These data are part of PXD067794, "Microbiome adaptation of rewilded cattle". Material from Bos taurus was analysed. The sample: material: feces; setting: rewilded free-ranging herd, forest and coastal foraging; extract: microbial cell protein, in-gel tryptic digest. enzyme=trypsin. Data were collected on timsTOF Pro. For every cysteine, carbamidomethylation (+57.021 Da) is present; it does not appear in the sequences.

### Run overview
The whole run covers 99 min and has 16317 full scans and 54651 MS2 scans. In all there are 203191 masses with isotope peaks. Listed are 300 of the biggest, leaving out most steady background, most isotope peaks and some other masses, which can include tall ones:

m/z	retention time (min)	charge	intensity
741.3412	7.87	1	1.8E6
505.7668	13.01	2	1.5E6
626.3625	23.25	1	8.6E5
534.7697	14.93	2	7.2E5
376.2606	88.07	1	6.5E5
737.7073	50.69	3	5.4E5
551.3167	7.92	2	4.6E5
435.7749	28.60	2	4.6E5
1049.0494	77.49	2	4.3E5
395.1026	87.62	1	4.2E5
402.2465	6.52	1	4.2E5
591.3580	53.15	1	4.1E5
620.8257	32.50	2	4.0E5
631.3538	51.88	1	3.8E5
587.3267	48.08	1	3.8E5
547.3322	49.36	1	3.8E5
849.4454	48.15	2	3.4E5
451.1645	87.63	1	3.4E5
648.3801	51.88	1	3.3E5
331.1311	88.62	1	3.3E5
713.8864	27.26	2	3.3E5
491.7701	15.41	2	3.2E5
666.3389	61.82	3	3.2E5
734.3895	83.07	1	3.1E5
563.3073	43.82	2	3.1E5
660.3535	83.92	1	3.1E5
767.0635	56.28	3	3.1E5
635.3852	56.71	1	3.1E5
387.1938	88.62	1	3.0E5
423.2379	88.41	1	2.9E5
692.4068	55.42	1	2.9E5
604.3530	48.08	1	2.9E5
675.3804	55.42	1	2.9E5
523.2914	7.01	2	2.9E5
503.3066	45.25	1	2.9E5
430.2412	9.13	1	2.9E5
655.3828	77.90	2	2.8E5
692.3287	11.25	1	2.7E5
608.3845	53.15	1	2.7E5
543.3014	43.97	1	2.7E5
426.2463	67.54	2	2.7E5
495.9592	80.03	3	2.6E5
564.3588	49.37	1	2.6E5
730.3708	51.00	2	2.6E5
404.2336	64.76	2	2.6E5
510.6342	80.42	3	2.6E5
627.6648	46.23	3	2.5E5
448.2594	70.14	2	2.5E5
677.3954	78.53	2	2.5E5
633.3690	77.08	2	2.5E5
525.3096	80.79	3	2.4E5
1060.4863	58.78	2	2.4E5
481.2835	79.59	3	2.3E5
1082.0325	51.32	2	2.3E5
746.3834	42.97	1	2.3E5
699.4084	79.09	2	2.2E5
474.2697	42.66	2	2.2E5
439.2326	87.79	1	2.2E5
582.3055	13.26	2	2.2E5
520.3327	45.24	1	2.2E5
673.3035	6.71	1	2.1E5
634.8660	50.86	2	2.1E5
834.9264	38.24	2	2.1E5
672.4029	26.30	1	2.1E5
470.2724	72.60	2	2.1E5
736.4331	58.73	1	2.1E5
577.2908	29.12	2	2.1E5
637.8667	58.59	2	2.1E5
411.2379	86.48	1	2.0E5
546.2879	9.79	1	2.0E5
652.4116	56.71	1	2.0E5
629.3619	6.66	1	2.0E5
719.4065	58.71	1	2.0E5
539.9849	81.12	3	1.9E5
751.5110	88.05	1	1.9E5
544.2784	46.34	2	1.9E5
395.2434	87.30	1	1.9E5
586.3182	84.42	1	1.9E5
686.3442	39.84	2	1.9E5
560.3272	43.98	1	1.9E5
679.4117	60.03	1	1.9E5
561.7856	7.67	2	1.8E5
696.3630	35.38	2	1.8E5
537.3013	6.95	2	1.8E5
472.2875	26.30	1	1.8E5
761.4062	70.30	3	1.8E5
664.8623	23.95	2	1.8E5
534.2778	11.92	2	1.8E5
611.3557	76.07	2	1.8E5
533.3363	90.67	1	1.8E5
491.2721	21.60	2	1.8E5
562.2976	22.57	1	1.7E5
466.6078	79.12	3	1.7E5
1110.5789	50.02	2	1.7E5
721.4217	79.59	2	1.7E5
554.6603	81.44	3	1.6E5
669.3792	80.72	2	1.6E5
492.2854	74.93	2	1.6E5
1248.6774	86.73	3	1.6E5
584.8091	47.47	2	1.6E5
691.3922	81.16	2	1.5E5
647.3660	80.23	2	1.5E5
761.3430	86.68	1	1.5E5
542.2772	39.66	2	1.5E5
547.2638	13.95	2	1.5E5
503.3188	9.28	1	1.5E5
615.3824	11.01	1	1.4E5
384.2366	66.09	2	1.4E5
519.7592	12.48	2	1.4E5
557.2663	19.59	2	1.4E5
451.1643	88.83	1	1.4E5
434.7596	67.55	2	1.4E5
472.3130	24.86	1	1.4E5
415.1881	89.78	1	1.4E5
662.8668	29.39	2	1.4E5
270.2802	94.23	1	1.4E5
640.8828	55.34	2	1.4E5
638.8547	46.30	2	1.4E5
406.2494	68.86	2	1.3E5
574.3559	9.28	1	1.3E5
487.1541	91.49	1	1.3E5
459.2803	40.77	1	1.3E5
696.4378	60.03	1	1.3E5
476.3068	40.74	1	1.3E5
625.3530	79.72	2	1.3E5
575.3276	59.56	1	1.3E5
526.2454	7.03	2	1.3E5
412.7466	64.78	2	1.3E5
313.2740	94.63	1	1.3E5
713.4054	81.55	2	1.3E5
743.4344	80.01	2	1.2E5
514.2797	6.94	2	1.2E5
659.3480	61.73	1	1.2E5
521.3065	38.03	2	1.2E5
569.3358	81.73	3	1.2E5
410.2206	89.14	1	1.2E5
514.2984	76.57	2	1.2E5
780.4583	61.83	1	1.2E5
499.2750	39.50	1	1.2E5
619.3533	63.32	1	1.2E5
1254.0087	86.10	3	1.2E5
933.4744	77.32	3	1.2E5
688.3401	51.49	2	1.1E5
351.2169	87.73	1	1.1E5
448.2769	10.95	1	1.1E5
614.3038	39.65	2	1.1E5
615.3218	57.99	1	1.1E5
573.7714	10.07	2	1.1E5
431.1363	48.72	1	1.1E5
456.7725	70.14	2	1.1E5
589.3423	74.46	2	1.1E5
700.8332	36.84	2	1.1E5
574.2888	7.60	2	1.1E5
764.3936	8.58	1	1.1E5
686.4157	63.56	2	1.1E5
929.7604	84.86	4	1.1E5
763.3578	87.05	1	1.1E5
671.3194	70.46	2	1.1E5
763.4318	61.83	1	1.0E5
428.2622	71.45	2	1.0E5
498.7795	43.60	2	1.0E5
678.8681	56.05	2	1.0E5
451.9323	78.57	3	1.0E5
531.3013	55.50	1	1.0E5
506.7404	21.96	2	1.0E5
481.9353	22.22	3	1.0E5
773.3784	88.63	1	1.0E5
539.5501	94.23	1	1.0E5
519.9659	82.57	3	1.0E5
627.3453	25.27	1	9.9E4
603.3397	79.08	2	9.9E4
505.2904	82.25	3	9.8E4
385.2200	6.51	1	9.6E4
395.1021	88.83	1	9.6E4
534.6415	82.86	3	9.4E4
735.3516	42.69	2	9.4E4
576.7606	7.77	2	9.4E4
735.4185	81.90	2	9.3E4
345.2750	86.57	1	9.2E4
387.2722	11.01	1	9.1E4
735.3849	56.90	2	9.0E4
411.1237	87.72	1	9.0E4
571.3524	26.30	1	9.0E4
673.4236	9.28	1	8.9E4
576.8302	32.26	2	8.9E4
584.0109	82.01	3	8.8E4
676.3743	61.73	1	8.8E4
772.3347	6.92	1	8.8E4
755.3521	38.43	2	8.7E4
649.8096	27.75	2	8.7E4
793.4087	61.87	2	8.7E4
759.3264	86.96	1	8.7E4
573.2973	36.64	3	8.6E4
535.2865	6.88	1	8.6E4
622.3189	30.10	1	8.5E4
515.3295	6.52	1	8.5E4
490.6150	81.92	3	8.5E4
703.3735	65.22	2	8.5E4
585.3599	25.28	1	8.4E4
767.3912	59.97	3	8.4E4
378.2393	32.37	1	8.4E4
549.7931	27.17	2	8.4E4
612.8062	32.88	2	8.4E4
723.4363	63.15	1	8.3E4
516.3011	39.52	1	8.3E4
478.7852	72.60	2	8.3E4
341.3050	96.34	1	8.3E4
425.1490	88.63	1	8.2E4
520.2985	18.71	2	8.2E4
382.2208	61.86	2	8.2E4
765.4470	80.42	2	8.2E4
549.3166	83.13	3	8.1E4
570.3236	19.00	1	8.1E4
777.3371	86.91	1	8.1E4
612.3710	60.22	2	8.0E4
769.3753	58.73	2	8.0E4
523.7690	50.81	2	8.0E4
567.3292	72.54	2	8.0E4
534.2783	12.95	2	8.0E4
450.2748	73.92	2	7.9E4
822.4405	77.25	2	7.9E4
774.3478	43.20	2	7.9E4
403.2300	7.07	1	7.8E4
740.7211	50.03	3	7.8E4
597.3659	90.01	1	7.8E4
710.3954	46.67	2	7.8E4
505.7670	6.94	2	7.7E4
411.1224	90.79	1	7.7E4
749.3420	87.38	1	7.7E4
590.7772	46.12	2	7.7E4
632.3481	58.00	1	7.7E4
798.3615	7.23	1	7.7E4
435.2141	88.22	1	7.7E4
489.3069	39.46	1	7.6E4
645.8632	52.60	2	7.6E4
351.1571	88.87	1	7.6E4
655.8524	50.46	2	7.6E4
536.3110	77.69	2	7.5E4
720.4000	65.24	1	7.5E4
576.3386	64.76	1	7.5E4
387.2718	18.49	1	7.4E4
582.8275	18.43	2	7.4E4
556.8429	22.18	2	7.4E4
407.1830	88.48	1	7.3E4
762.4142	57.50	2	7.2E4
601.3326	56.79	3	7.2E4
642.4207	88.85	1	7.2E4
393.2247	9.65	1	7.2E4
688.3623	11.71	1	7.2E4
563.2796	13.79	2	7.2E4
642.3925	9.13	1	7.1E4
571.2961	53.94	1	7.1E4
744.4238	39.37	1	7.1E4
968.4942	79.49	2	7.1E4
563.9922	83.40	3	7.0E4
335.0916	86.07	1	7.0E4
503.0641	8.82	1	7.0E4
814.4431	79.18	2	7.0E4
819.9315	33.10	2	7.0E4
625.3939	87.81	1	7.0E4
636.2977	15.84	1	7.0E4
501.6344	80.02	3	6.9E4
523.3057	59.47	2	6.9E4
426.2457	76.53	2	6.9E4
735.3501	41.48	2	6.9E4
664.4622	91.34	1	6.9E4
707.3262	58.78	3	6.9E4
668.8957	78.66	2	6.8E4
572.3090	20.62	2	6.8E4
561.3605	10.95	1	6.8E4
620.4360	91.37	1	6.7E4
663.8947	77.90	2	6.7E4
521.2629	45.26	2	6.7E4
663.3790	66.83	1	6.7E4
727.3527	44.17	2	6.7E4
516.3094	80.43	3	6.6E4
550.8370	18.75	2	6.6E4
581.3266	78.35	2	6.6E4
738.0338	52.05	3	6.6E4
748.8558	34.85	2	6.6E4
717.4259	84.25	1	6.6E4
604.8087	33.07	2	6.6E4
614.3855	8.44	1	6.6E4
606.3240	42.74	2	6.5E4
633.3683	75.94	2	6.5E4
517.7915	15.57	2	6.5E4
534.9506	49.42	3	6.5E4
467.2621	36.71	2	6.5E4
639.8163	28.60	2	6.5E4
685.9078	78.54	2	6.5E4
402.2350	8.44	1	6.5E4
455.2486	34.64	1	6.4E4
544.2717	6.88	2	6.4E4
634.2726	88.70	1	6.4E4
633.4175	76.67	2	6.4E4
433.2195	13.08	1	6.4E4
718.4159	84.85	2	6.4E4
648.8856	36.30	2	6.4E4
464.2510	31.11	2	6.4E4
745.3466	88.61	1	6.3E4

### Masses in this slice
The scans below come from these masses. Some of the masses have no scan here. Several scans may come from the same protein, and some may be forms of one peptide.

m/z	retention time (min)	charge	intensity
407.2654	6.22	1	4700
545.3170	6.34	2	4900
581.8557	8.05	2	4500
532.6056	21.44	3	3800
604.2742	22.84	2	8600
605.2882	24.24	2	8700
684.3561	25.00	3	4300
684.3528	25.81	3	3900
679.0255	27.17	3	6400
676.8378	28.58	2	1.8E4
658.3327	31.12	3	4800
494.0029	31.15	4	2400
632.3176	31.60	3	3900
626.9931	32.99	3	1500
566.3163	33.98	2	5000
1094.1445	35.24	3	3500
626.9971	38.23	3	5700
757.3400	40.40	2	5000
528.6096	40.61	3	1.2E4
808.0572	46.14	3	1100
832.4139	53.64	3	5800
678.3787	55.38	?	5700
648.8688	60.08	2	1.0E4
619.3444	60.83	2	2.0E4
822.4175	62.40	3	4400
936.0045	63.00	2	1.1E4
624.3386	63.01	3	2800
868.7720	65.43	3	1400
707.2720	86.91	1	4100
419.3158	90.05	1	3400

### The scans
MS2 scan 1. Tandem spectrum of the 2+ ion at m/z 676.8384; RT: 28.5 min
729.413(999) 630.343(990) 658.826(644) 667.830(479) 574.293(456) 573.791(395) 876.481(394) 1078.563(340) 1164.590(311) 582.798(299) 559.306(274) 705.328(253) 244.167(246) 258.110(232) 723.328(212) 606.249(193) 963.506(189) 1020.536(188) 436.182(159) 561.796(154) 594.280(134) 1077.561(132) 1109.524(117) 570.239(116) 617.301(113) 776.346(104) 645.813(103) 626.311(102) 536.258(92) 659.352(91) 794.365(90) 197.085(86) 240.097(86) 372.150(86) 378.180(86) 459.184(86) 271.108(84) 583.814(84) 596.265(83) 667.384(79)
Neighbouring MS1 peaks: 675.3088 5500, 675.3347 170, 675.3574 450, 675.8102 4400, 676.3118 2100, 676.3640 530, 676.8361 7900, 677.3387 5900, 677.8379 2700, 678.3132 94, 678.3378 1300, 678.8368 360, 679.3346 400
Assigned peaks: 729.41 y7, 630.34 y6, 667.83 prec-H2O++, 574.29 y12-H2O++ iso1, 573.79 y12-H2O++, 876.48 y8, 1164.59 y12, 582.80 y12++, 559.31 y5, 705.33 b8-H2O, 244.17 y2, 258.11 b3-H2O, 723.33 b8, 606.25 b7-H2O, 963.51 y9, 1020.54 y10, 1077.56 y11, 1109.52 b12, 617.30 y13-H2O++, 776.35 b9-H2O, 626.31 y13++, 794.37 b9, 372.15 b5-H2O, 459.18 b6-H2O
Proposed peptides:
#1 TSSGGSFVATDVPK 99%

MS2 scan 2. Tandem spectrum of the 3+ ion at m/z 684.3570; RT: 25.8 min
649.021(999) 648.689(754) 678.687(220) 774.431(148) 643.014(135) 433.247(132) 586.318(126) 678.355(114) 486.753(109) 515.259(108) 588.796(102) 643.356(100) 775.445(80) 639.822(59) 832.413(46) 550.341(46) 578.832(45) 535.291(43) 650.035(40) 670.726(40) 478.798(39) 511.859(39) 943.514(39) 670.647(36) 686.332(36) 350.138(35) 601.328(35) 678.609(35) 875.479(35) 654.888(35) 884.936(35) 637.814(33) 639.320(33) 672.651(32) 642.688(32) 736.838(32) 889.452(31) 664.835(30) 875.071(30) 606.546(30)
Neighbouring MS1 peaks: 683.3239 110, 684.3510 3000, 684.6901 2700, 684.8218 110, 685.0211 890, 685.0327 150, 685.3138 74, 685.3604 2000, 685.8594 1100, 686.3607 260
Assigned peaks: 678.69 prec-NH3+++, 774.43 y7, 678.36 prec-H2O+++, 486.75 b8++, 515.26 b9++, 588.80 b10++, 639.82 y12-NH3++, 832.41 b15++, 875.48 y8, 639.32 b11++
Proposed peptides:
#1 RKP[+15.9949]VVCSEGFTGETVIQK 35%

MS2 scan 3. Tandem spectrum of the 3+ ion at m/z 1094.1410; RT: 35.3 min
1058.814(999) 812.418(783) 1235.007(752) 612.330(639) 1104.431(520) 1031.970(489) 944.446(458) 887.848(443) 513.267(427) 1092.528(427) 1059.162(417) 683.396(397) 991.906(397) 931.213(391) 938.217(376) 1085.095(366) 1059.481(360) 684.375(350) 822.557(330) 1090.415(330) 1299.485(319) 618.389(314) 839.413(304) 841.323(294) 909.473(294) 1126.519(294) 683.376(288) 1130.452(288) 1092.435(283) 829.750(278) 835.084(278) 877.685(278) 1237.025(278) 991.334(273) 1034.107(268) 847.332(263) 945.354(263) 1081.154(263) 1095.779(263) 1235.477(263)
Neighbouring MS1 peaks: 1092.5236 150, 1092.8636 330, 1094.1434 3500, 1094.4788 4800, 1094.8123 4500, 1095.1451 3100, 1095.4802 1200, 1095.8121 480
Assigned peaks: 812.42 b8, 1235.01 y23++, 612.33 b6, 513.27 b5, 909.47 b9, 683.38 b7
Proposed peptides:
#1 NADVLVAEPNPTGNDGPYTEQM[+31.9898]GGCGEKGDR 35%

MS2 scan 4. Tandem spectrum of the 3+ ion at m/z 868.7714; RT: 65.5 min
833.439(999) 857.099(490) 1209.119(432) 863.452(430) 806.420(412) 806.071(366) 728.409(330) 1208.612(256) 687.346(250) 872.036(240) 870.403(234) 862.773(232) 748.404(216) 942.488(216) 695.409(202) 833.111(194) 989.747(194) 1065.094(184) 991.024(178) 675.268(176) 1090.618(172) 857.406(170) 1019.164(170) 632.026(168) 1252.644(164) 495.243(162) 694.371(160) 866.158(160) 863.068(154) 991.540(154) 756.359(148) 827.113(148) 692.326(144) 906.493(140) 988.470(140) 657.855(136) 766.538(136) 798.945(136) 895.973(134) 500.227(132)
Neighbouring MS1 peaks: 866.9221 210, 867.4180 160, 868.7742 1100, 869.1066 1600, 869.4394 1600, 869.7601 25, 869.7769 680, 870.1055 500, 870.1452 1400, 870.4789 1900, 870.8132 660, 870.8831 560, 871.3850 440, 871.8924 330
Assigned peaks: none
Proposed peptides: not identified

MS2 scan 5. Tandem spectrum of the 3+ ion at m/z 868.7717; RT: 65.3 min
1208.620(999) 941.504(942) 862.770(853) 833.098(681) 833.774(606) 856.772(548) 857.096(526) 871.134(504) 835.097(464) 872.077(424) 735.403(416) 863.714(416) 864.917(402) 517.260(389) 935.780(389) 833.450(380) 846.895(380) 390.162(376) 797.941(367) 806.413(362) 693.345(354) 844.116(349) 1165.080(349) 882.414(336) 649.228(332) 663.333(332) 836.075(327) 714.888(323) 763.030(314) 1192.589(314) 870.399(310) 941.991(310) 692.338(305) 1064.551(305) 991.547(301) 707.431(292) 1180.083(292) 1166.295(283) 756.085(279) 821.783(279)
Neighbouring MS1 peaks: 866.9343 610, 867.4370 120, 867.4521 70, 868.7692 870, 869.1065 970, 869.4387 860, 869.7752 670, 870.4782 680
Assigned peaks: 1208.62 y23++, 941.50 y17++, 862.77 prec-H2O+++, 390.16 b5, 797.94 y14++, 1165.08 y22++, 1064.55 y19++
Proposed peptides:
#1 TSSGGSFVATDVPKAP[+15.9949]IPDLFPPCK 5%
#2 TSSGGSFVATDVP[+15.9949]KAPIPDLFPPCK 5%
#3 TSSGGSFVATDVPKAPIP[+15.9949]DLFPPCK 5%
#4 TSSGGSFVATDVPKAPIPDLFP[+15.9949]PCK 5%
The fragments leave the site open.

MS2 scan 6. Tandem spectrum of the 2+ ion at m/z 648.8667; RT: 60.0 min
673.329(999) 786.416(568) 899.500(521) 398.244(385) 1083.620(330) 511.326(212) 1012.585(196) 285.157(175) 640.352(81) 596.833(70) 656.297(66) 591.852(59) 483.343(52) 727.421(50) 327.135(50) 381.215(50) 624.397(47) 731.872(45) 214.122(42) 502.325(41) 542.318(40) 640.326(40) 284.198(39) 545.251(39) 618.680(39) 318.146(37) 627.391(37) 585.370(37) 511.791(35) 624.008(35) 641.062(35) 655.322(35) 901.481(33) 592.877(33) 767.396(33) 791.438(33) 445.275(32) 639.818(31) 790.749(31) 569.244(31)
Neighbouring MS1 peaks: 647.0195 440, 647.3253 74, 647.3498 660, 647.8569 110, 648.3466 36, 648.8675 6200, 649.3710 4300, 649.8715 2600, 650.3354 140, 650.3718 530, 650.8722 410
Assigned peaks: 673.33 y5, 786.42 y6, 899.50 y7, 398.24 b4, 1083.62 y9, 511.33 b5, 1012.59 y8, 285.16 b3, 640.35 prec-NH3++, 656.30 y5-NH3, 591.85 y10++, 381.22 b4-NH3, 214.12 b2, 542.32 y9++, 284.20 int. VAI, 655.32 y5-H2O
Proposed peptides:
#1 NVAILIPENWK 99%

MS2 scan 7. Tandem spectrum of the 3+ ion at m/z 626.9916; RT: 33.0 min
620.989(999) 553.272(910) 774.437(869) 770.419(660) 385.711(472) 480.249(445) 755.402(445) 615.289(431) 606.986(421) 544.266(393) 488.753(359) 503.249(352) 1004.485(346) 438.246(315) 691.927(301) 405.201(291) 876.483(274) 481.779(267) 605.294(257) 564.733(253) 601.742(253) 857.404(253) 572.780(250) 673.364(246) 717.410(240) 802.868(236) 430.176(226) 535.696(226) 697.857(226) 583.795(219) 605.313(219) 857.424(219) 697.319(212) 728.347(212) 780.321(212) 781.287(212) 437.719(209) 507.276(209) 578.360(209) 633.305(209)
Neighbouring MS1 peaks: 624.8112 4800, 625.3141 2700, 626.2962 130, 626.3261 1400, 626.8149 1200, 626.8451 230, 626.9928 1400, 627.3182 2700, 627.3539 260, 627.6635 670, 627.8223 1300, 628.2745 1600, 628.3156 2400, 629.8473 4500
Assigned peaks: 620.99 prec-H2O+++, 553.27 b10++, 774.44 y7, 544.27 b10-H2O++, 1004.49 b9, 438.25 y8++, 572.78 b11-H2O++, 717.41 y6, 857.42 b8, 728.35 y13++
Proposed peptides:
#1 KPVVCSEGFTGETVIQK 90%

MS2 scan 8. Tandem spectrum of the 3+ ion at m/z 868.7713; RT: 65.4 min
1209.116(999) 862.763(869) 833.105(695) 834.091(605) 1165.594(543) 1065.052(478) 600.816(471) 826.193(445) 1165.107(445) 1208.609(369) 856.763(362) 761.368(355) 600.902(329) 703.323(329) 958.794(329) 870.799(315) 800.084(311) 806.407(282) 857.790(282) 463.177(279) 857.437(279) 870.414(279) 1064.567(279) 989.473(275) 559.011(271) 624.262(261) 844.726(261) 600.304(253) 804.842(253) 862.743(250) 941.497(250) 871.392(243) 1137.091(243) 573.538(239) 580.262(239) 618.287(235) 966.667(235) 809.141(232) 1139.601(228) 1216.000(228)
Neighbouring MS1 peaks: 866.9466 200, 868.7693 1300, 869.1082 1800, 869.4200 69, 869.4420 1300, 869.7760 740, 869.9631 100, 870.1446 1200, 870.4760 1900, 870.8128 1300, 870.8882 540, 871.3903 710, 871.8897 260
Assigned peaks: 1209.12 y23++ iso1, 862.76 prec-H2O+++, 1165.11 y22++, 1208.61 y23++, 1064.57 y19++, 989.47 y8, 624.26 b7, 600.30 y10++, 941.50 y17++
Proposed peptides:
#1 TSSGGSFVATDVPKAPIP[+15.9949]DLFPPCK 10%
#2 TSSGGSFVATDVPKAPIPDLFP[+15.9949]PCK 10%
#3 TSSGGSFVATDVPKAPIPDLFPP[+15.9949]CK 10%
The fragments leave the site open.

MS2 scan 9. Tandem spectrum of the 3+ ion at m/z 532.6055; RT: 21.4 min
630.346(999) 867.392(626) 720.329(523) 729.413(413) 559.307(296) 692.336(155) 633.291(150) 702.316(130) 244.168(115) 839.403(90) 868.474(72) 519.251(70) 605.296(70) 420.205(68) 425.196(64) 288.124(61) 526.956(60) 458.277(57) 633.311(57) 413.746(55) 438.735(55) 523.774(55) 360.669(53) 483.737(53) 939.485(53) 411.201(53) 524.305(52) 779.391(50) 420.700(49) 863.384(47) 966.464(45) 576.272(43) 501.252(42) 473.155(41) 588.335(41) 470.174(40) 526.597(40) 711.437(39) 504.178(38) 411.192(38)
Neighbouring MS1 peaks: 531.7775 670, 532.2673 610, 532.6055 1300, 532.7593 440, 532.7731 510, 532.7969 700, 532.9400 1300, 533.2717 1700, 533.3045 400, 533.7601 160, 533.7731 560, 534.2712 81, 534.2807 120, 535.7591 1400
Compared with scan 1, this peptide measures about 243.13 Da heavier. The peaks in common include that scan's y2, y5, y6 and y7. Shifted by that mass: that scan's b8 to 966.46 (b10 here).
Assigned peaks: 630.35 y6, 867.39 b9, 720.33 b8, 729.41 y7, 559.31 y5, 692.34 a8, 633.29 b7, 702.32 b8-H2O, 244.17 y2, 839.40 a9, 519.25 b5, 605.30 a7, 425.20 b9-H2O++, 360.67 b8++, 483.74 b10++, 966.46 b10, 576.27 b6, 526.60 prec-H2O+++
Proposed peptides:
#1 SRTSSGGSFVATDVPK 99%

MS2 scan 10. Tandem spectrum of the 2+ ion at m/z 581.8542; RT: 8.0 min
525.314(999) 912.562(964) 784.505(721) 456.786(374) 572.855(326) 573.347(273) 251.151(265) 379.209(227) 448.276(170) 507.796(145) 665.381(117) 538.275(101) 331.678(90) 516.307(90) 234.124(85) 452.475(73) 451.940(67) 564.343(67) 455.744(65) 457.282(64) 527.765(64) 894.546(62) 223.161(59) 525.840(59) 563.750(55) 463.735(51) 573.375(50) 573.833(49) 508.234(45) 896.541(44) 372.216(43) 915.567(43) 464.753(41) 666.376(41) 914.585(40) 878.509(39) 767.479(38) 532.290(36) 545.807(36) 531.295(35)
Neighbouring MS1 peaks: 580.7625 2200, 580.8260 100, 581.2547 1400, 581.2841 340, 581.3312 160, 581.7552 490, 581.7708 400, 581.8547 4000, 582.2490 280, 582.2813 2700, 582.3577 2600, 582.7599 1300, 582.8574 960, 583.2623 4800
Assigned peaks: 525.31 y9++, 912.56 y8, 784.51 y7, 456.79 y8++, 572.86 prec-H2O++, 573.35 prec-NH3++, 251.15 b2, 379.21 b3, 448.28 y8-NH3++, 665.38 b6, 516.31 y9-H2O++, 894.55 y8-H2O, 767.48 y7-NH3
Proposed peptides:
#1 IHQGTKPILR 90%

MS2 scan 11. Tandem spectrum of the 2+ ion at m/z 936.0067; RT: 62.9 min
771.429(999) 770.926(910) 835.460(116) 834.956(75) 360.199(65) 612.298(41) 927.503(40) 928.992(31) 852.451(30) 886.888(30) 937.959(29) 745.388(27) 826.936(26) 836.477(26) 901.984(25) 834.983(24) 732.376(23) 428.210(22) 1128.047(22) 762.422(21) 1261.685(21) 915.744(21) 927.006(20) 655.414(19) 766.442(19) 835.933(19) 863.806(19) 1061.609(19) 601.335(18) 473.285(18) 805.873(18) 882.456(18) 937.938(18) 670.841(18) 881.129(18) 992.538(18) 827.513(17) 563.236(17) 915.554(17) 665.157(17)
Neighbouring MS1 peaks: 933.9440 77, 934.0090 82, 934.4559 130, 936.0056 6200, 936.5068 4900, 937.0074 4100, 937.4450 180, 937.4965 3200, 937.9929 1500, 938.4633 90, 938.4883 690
Assigned peaks: 771.43 y14++ iso1, 770.93 y14++, 835.46 y15++ iso1, 834.96 y15++, 360.20 y3, 612.30 b6, 927.50 prec-H2O++ iso1, 428.21 b4, 762.42 y14-NH3++, 927.01 prec-H2O++, 1061.61 y9, 601.34 y5, 473.29 y4, 827.51 y7
Proposed peptides:
#1 TTQPPSPTFSLLQIGQR 99%

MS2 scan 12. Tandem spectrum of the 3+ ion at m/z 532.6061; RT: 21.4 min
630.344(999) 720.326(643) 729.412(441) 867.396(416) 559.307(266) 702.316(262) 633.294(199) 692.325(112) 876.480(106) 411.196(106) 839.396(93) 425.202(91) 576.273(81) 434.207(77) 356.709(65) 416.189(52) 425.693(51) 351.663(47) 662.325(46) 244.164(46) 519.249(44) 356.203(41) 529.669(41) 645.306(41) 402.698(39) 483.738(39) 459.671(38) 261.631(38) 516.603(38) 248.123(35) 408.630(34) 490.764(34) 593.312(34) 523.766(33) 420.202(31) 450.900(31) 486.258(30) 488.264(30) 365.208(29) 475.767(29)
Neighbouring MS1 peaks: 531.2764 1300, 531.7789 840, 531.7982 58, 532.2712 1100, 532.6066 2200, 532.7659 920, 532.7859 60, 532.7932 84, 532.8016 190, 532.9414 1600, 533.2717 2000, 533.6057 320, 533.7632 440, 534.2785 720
The same precursor as scan 9 and at about the same time. The peaks in common include that scan's b7, b8, b9, b10++, y2, y5, y6 and y7.
Assigned peaks: 630.34 y6, 720.33 b8, 729.41 y7, 867.40 b9, 559.31 y5, 702.32 b8-H2O, 633.29 b7, 876.48 y8, 839.40 a9, 576.27 b6, 351.66 b8-H2O++, 244.16 y2, 519.25 b5, 356.20 y7-H2O++, 483.74 b10++, 365.21 y7++
Proposed peptides:
#1 SRTSSGGSFVATDVPK 99%

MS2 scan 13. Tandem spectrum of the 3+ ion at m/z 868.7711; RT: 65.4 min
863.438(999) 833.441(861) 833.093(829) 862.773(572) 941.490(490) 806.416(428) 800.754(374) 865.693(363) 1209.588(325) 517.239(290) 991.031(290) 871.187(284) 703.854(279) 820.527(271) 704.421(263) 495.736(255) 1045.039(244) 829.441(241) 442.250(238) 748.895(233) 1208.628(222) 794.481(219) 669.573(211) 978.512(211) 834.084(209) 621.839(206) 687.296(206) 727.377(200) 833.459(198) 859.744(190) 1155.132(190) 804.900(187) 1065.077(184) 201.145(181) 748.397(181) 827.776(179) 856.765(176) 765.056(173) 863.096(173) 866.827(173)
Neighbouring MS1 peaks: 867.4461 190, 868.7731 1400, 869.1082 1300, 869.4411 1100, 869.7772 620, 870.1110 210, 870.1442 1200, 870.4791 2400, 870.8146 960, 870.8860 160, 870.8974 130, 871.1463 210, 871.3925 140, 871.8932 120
Assigned peaks: 862.77 prec-H2O+++, 941.49 y17++, 517.24 y4, 991.03 y18++, 748.90 y13++ iso1, 1208.63 y23++, 748.40 y13++, 863.10 prec-NH3+++
Proposed peptides:
#1 TSSGGSFVATDVPKAPIPDLFP[+15.9949]PCK 10%
#2 TSSGGSFVATDVPKAPIPDLFPP[+15.9949]CK 10%
The fragments leave the site open.

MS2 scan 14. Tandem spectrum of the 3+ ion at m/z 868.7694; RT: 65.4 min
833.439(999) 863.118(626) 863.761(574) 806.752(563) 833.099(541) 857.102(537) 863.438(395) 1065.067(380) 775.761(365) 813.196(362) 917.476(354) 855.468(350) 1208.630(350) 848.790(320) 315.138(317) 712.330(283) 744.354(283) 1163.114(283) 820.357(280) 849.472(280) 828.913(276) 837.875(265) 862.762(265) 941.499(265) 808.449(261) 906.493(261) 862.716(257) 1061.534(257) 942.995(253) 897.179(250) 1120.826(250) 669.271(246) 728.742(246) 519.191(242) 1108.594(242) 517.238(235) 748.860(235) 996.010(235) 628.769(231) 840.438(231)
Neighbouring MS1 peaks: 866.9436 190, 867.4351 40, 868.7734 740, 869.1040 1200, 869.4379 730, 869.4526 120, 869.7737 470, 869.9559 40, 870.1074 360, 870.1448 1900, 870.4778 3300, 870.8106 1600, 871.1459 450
Assigned peaks: none
Proposed peptides: unidentified

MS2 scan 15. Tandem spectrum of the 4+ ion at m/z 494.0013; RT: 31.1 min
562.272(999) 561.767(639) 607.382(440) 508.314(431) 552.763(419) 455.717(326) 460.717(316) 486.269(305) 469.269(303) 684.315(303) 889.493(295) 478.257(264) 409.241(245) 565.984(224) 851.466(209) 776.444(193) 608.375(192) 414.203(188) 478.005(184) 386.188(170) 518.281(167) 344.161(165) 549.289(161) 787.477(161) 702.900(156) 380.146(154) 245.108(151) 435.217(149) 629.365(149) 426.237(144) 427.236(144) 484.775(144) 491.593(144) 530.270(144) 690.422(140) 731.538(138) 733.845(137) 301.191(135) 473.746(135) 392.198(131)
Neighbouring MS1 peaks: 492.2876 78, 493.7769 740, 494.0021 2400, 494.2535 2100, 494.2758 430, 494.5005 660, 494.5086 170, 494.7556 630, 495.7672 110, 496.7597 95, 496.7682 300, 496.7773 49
Assigned peaks: 561.77 b10++, 607.38 y5, 508.31 y4, 552.76 b10-H2O++, 460.72 b8-H2O++, 478.26 prec-CH4SO++++ iso1, 409.24 y3, 851.47 y7, 478.01 prec-CH4SO++++, 518.28 y9++, 344.16 int. PM[+15.9949]V, 426.24 y7++, 690.42 y6-CH4SO
Proposed peptides:
#1 M[+15.9949]NKDTGKFPSPM[+15.9949]VVYVK 90%

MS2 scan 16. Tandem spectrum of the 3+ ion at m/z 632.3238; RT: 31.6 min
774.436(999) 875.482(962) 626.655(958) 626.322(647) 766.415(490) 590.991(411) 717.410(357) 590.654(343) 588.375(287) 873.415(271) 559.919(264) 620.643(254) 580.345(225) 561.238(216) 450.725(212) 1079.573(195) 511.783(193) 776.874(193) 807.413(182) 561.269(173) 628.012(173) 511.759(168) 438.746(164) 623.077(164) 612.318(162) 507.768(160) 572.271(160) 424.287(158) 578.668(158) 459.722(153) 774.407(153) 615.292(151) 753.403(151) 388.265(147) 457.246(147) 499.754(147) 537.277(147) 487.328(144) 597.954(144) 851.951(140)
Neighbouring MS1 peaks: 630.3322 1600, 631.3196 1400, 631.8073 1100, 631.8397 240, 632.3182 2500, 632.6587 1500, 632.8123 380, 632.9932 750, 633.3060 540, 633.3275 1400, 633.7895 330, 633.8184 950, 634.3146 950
Assigned peaks: 774.44 y7, 875.48 y8, 626.66 prec-NH3+++, 626.32 prec-H2O+++, 717.41 y6, 588.38 y5, 873.42 b8, 1079.57 y10, 511.78 y9++, 561.27 b10++, 487.33 y4
Proposed peptides:
#1 KP[+15.9949]VVCSEGFTGETVIQK 30%

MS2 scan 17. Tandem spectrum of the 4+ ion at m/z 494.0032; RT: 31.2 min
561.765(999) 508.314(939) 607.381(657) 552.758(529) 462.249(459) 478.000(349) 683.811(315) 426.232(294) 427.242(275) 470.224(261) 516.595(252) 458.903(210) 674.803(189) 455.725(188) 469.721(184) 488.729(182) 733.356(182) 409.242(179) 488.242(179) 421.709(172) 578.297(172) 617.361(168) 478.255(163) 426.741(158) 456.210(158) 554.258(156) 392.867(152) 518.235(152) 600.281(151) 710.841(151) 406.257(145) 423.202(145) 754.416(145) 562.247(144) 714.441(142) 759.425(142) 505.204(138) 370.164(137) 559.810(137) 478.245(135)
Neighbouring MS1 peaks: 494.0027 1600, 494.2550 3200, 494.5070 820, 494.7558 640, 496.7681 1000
Same precursor as scan 15 and at about the same time. The peaks in common include that scan's b10++, y3, y4, y5 and y7++.
Assigned peaks: 561.77 b10++, 508.31 y4, 607.38 y5, 552.76 b10-H2O++, 478.00 prec-CH4SO++++, 683.81 b12++, 426.23 y7++, 674.80 b12-H2O++, 469.72 b8++, 733.36 b13++, 409.24 y3, 478.26 prec-CH4SO++++ iso1, 456.21 b12+++, 754.42 y6, 505.20 b4
Proposed peptides:
#1 M[+15.9949]NKDTGKFPSPM[+15.9949]VVYVK 90%

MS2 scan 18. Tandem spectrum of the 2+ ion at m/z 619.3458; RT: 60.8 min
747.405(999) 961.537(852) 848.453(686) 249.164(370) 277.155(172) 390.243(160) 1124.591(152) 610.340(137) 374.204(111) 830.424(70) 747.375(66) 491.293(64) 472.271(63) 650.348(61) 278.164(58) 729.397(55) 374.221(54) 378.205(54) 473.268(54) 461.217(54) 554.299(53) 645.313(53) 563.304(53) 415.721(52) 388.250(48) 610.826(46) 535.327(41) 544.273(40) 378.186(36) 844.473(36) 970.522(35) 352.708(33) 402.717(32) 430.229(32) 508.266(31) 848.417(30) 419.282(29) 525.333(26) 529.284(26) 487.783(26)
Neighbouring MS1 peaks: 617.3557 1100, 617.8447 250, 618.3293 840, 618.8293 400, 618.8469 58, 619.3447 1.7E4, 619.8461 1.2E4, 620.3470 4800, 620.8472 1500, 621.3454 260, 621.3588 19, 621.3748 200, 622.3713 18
Assigned peaks: 747.41 y7, 961.54 y9, 848.45 y8, 249.16 a2, 277.16 b2, 390.24 b3, 1124.59 y10, 610.34 prec-H2O++, 374.20 y7++, 830.42 y8-H2O, 491.29 b4, 472.27 y9-H2O++, 650.35 y6, 729.40 y7-H2O, 378.21 int. YLT, 473.27 b4-H2O, 554.30 y10-NH3++, 415.72 y8-H2O++, 388.25 y4, 610.83 prec-NH3++, 535.33 y5
Proposed peptides:
#1 IYLTPDFLAGK 99%

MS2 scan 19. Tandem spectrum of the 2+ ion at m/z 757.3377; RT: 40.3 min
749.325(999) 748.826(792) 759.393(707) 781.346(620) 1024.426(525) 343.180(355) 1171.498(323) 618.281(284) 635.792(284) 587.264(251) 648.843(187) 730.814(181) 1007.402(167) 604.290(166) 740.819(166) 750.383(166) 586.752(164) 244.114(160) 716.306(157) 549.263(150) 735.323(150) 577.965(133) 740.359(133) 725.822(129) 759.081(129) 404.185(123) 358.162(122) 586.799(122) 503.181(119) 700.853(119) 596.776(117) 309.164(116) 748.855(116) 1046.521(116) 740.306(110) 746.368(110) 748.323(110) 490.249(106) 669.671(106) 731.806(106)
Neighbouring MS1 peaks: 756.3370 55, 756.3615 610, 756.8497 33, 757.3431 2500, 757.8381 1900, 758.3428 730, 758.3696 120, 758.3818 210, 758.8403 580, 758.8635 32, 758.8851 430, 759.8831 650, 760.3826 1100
Assigned peaks: 749.33 prec-NH3++ iso1, 748.83 prec-NH3++, 781.35 y6, 1024.43 y8, 343.18 b3, 1171.50 y9, 618.28 y5, 635.79 y10++, 587.26 b5-NH3, 1007.40 y8-NH3, 604.29 b5, 716.31 b6-NH3, 748.32 prec-H2O++, 490.25 b4
Proposed peptides:
#1 WGVFNEYNNDQK 99%

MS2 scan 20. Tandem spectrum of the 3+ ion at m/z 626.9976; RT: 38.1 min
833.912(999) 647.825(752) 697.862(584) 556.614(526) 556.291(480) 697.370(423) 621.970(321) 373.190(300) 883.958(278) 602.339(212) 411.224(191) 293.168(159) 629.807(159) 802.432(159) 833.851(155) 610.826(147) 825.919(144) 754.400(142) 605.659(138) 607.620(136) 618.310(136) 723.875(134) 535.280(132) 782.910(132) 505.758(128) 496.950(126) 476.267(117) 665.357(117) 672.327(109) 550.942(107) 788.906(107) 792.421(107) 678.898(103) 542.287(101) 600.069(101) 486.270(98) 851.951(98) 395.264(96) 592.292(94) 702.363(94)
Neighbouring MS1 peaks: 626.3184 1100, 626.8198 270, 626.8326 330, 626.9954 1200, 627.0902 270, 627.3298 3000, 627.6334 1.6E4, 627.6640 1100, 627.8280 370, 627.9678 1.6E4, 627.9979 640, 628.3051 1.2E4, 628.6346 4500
Assigned peaks: 833.91 y15++, 647.83 y12++, 697.37 y13++, 373.19 b3, 605.66 prec-CH4SO+++, 665.36 y13-CH4SO++, 486.27 b4
Proposed peptides:
#1 IVCLVLDKSGSM[+15.9949]TIGNR 90%

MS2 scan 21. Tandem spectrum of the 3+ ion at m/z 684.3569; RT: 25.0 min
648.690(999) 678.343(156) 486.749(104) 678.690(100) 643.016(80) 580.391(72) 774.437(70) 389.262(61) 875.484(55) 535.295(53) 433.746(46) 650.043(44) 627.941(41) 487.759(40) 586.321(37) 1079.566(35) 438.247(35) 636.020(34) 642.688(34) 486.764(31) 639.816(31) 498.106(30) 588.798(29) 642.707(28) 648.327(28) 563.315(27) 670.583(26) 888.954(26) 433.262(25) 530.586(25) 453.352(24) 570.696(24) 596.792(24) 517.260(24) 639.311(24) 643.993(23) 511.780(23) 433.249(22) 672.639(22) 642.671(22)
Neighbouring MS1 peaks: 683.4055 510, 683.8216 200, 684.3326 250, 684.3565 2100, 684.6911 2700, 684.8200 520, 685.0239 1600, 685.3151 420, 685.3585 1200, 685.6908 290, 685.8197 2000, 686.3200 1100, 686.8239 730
Assigned peaks: 678.34 prec-H2O+++, 486.75 b8++, 678.69 prec-NH3+++, 774.44 y7, 875.48 y8, 1079.57 y10, 438.25 y8++, 639.82 y12-NH3++, 588.80 b10++, 648.33 y12++, 888.95 b16++, 639.31 b11++, 511.78 y9++
Proposed peptides:
#1 RKP[+15.9949]VVCSEGFTGETVIQK 30%

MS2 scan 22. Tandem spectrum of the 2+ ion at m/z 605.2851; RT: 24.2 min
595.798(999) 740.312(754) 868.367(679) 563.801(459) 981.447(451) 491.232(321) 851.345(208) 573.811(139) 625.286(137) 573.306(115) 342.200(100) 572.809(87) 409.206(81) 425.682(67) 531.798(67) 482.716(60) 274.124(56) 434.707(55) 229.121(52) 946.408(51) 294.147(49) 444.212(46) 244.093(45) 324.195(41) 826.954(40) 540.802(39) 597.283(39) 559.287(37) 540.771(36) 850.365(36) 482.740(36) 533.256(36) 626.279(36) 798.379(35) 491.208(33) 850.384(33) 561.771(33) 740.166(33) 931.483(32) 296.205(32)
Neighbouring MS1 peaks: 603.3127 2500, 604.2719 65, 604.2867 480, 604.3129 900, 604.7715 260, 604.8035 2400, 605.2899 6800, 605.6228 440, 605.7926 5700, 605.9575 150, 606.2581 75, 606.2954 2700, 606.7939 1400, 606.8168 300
Assigned peaks: 740.31 y6, 868.37 y7, 981.45 y8, 491.23 y8++, 851.35 y7-NH3, 625.29 y5, 342.20 b3, 409.21 y3, 425.68 y7-H2O++, 482.72 y8-NH3++, 229.12 b2, 444.21 int. IQDS, 244.09 int. QD, 324.20 b3-H2O, 540.77 y9++, 850.37 y7-H2O
Proposed peptides:
#1 EVIQDSEDFK 99%

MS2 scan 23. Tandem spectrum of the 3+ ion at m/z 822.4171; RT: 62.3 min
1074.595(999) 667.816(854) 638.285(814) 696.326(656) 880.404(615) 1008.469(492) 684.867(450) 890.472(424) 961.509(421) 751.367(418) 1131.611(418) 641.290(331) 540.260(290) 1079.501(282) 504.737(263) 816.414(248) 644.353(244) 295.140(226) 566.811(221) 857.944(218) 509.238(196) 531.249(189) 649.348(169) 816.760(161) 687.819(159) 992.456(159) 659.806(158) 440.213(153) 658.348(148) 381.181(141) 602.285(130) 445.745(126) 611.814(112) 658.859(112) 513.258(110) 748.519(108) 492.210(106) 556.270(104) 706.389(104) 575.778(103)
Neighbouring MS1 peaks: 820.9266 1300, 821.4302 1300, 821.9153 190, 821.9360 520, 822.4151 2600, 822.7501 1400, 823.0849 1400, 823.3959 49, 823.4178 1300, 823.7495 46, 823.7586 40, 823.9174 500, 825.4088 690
Assigned peaks: 1074.60 b11, 667.82 y12++, 638.29 y5, 696.33 y13++, 880.40 y7, 1008.47 y8, 684.87 b15-H2O++, 890.47 b9, 961.51 b10, 751.37 y6, 1131.61 b12, 540.26 y9++, 1079.50 y9, 504.74 y8++, 816.41 prec-H2O+++, 857.94 b18++, 509.24 y4, 531.25 y9-H2O++, 649.35 b14-H2O++, 687.82 y13-NH3++, 440.21 b5, 658.35 b14++, 381.18 y3, 445.75 b9++, 492.21 y4-NH3, 575.78 y10++
Proposed peptides:
#1 [-17.0265]-QSGAIIHTVALGPSAAQELEQM[+15.9949]SK 99%

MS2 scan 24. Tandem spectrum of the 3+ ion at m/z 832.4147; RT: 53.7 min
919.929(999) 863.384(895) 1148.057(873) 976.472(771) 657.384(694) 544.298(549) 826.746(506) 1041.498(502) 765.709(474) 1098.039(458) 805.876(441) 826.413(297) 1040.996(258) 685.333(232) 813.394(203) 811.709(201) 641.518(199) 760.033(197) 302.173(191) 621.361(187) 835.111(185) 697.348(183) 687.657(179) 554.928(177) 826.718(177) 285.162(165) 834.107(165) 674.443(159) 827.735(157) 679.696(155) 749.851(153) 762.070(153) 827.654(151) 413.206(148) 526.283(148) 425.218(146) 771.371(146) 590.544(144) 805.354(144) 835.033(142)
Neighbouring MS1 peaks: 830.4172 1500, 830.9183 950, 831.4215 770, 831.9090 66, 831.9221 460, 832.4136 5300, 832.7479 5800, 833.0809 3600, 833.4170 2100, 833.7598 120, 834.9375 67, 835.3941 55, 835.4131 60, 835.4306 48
Assigned peaks: 919.93 y18++, 863.38 y17++, 1148.06 y22++, 976.47 y19++, 657.38 b6, 544.30 b5, 826.75 prec-NH3+++, 1041.50 y20++ iso1, 765.71 y22+++, 805.88 y16++, 826.41 prec-H2O+++, 1041.00 y20++, 302.17 b3, 526.28 b5-H2O, 425.22 y3
Proposed peptides:
#1 TVTLELLDNGAGADATKDDGIYSR 90%

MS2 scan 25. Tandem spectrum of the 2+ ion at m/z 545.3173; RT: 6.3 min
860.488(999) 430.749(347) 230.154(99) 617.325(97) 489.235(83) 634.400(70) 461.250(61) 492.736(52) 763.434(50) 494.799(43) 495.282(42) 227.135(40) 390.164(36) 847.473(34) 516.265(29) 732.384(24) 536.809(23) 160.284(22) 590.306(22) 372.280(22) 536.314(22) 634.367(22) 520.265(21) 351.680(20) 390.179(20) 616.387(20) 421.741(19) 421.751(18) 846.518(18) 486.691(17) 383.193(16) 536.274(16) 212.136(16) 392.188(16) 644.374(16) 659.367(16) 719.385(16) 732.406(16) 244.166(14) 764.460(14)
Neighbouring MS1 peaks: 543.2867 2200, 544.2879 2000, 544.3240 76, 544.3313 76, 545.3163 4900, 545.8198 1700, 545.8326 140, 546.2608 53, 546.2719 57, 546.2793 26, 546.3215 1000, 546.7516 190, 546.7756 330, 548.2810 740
Assigned peaks: 860.49 y7, 430.75 y7++, 230.15 b2, 489.24 int. PEYV, 634.40 y5, 763.43 y6, 494.80 y8++, 227.14 y2-NH3, 390.16 int. PEY, 536.81 prec-NH3++, 536.31 prec-H2O++, 421.74 y7-H2O++, 212.14 b2-H2O, 244.17 y2
Proposed peptides:
#1 TKPEYVKPK 95%

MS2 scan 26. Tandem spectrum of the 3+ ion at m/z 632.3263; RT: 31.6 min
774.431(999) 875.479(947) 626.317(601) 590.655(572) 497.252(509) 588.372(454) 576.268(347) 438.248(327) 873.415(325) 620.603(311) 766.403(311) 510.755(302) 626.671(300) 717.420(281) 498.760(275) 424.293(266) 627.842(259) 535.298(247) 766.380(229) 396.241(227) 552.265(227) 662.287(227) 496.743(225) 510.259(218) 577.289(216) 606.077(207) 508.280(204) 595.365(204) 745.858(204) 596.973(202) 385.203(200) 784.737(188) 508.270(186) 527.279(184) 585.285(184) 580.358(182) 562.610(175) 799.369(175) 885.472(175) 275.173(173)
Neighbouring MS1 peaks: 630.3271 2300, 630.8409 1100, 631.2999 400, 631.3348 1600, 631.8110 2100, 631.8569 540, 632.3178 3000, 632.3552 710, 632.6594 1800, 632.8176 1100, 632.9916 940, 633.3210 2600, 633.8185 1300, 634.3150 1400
Assigned peaks: 774.43 y7, 875.48 y8, 626.32 prec-H2O+++, 588.37 y5, 438.25 y8++, 873.42 b8, 717.42 y6, 552.27 b10-H2O++, 745.86 b14-NH3++, 799.37 b7-NH3, 275.17 y2
Proposed peptides:
#1 KP[+15.9949]VVCSEGFTGETVIQK 25%

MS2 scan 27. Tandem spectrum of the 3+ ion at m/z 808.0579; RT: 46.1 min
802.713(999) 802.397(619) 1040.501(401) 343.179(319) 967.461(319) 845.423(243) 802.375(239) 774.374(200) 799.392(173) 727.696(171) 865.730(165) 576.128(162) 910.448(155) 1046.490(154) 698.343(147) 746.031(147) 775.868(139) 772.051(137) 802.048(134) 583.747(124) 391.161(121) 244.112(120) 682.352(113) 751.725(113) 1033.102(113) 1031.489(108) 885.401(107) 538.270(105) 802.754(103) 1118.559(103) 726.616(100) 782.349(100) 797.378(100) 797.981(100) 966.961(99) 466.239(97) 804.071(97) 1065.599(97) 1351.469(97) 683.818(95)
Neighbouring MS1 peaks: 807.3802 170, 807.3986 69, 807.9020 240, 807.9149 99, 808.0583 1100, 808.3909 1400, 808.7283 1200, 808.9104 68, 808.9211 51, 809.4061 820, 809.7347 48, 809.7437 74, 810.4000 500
Assigned peaks: 1040.50 y16++, 343.18 b3, 845.42 y13++, 802.38 prec-NH3+++, 698.34 y11-NH3++, 746.03 y18+++, 802.05 prec-H2O+++, 391.16 int. FNE, 244.11 b2, 1031.49 y16-H2O++, 1118.56 y18++, 966.96 y15++
Proposed peptides:
#1 WGVFNEYNNDQKFYLSNKR 90%

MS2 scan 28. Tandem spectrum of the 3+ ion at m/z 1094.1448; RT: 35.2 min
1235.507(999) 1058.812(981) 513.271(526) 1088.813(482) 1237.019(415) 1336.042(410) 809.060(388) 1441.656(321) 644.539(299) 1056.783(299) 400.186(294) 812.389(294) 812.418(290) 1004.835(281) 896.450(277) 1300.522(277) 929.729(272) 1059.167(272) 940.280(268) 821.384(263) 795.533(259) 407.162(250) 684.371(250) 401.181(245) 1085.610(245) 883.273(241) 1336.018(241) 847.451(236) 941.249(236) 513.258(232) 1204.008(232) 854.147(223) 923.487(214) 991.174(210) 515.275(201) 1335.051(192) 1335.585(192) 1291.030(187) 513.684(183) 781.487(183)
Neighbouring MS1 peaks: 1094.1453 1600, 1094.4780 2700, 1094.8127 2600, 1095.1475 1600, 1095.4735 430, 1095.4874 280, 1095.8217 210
Assigned peaks: 513.27 b5, 400.19 b4, 812.42 b8, 1335.05 y25++, 1291.03 y24-NH3++
Proposed peptides:
#1 NADVLVAEPNPTGNDGPYTEQM[+31.9898]GGCGEKGDR 35%

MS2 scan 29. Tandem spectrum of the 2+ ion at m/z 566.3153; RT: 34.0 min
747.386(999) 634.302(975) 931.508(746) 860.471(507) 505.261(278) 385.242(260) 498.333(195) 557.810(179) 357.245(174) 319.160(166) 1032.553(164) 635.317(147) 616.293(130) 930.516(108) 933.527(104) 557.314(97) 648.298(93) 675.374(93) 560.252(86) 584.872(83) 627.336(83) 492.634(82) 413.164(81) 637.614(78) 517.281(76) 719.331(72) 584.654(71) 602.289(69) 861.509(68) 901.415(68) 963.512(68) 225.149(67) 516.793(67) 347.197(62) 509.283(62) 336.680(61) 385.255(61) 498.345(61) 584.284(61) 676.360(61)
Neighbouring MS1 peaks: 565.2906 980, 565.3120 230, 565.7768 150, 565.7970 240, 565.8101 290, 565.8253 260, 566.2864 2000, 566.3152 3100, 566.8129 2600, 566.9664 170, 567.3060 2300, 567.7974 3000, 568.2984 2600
Assigned peaks: 747.39 y7, 634.30 y6, 931.51 y9, 860.47 y8, 505.26 y5, 385.24 b4, 319.16 y3, 1032.55 y10, 616.29 y6-H2O, 557.31 prec-H2O++
Proposed peptides:
#1 VTALIESVDGK 99%

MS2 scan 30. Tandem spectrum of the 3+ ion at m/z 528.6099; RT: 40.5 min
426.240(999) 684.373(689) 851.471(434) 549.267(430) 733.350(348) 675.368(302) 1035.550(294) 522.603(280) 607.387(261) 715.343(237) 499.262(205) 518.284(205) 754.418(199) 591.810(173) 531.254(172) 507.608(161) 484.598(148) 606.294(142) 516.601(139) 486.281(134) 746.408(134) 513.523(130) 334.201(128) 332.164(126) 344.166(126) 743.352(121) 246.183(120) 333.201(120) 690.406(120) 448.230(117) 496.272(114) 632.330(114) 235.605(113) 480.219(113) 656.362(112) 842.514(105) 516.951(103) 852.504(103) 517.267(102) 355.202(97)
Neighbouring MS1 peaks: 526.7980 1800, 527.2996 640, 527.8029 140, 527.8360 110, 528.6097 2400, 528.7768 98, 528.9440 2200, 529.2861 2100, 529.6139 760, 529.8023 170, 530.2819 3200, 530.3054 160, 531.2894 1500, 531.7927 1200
Against scan 15, the neutral mass is about 389.17 Da lighter. The peaks in common include that scan's y5, y7, y7++ and y9++.
Assigned peaks: 426.24 y7++, 684.37 y12++, 851.47 y7, 549.27 b5, 733.35 b7, 675.37 y12-H2O++, 1035.55 y9, 522.60 prec-H2O+++, 607.39 y5, 715.34 b7-H2O, 518.28 y9++, 754.42 y6, 591.81 y10++, 531.25 b5-H2O, 606.29 int. PM[+15.9949]VVY, 486.28 y9-CH4SO++, 332.16 int. FPS, 344.17 int. PM[+15.9949]V, 246.18 y2, 480.22 b9-H2O++
Proposed peptides:
#1 DTGKFPSPM[+15.9949]VVYVK 99%

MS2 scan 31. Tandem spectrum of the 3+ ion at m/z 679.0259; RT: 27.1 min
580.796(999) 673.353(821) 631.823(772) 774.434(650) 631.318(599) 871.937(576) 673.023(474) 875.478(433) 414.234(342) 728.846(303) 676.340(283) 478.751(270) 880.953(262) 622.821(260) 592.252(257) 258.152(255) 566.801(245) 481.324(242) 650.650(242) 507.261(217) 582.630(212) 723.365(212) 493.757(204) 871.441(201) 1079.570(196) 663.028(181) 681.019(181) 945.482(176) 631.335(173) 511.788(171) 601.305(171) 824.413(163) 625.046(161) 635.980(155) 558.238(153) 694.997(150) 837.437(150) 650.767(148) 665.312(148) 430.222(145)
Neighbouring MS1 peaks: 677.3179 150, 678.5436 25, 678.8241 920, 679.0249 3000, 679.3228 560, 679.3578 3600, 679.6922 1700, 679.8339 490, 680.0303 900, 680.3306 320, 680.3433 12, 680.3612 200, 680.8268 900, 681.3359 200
Assigned peaks: 580.80 b10++, 673.35 prec-NH3+++, 631.82 b11++ iso1, 774.43 y7, 631.32 b11++, 871.94 b16-H2O++, 673.02 prec-H2O+++, 875.48 y8, 414.23 b7++, 478.75 b8++, 880.95 b16++, 481.32 b4, 507.26 b9++, 1079.57 y10, 824.41 b15++
Proposed peptides:
#1 RKPVVCSEGFTGETVIQK 90%

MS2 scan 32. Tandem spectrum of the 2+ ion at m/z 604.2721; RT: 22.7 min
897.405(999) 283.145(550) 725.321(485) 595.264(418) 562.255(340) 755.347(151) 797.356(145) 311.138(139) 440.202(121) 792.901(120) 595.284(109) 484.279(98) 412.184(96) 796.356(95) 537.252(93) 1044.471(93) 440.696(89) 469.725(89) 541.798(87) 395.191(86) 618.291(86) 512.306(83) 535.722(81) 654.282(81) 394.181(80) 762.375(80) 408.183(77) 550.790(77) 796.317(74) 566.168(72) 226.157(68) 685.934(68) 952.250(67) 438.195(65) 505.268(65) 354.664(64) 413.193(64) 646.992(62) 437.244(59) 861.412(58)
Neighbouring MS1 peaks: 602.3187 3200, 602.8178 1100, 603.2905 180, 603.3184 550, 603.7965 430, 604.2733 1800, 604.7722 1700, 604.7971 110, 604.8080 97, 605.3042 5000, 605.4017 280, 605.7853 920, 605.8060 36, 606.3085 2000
Assigned peaks: 897.41 y8, 283.15 a2, 725.32 y6, 595.26 prec-H2O++, 562.26 y5, 311.14 b2, 440.20 y8-H2O++, 412.18 b3, 796.36 y7, 1044.47 y9, 440.70 y8-NH3++, 394.18 b3-H2O
Proposed peptides:
#1 YFTAYDTNGR 99%

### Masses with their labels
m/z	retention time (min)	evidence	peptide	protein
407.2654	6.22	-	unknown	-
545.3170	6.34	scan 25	TKPEYVKPK	CLCA1
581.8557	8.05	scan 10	IHQGTKPILR	CLCA1
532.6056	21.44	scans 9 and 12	SRTSSGGSFVATDVPK	CLCA1
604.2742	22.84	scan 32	YFTAYDTNGR	CLCA1
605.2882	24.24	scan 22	EVIQDSEDFK	CLCA1
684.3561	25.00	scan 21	RKP[+15.9949]VVCSEGFTGETVIQK (only a guess)	CLCA1, if the peptide is right
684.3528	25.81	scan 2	RKP[+15.9949]VVCSEGFTGETVIQK (only a guess)	CLCA1, if the peptide is right
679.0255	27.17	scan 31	RKPVVCSEGFTGETVIQK	CLCA1
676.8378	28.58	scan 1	TSSGGSFVATDVPK	CLCA1
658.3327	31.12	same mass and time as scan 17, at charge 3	M[+15.9949]NKDTGKFPSPM[+15.9949]VVYVK	CLCA1
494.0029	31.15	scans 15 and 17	M[+15.9949]NKDTGKFPSPM[+15.9949]VVYVK	CLCA1
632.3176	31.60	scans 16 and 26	KP[+15.9949]VVCSEGFTGETVIQK (only a guess)	CLCA1, if the peptide is right
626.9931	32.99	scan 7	KPVVCSEGFTGETVIQK	CLCA1
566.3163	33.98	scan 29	VTALIESVDGK	CLCA1
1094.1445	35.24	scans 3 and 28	NADVLVAEPNPTGNDGPYTEQM[+31.9898]GGCGEKGDR (only a guess)	CLCA1, if the peptide is right
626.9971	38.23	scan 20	IVCLVLDKSGSM[+15.9949]TIGNR	CLCA1
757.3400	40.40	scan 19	WGVFNEYNNDQK	CLCA1
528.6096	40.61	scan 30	DTGKFPSPM[+15.9949]VVYVK	CLCA1
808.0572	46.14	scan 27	WGVFNEYNNDQKFYLSNKR	CLCA1
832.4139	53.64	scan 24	TVTLELLDNGAGADATKDDGIYSR	CLCA1
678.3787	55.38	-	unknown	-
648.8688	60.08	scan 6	NVAILIPENWK	CLCA1
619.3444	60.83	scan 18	IYLTPDFLAGK	CLCA1
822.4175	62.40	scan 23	[-17.0265]-QSGAIIHTVALGPSAAQELEQM[+15.9949]SK	CLCA1
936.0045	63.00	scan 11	TTQPPSPTFSLLQIGQR	CLCA1
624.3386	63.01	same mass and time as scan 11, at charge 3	TTQPPSPTFSLLQIGQR	CLCA1
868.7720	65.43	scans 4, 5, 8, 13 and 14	TSSGGSFVATDVPKAPIPDLFP[+15.9949]PCK (only a guess)	CLCA1, if the peptide is right
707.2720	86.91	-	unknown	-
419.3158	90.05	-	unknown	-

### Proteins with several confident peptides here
- Scans 1, 6, 7, 9, 10, 11, 12, 15, 17, 18, 19, 20, 22, 23, 24, 25, 27, 29, 30, 31 and 32: 19 peptides of Calcium-activated chloride channel regulator 1 (CLCA1, F1MGZ5). These scans cover residues 76-95, 132-142, 163-199, 274-283, 289-322, 427-450, 597-623, 626-670 and 727-742 of its 909 residues. Scans 2, 3, 5, 8, 13, 16, 21, 26 and 28 may belong here too.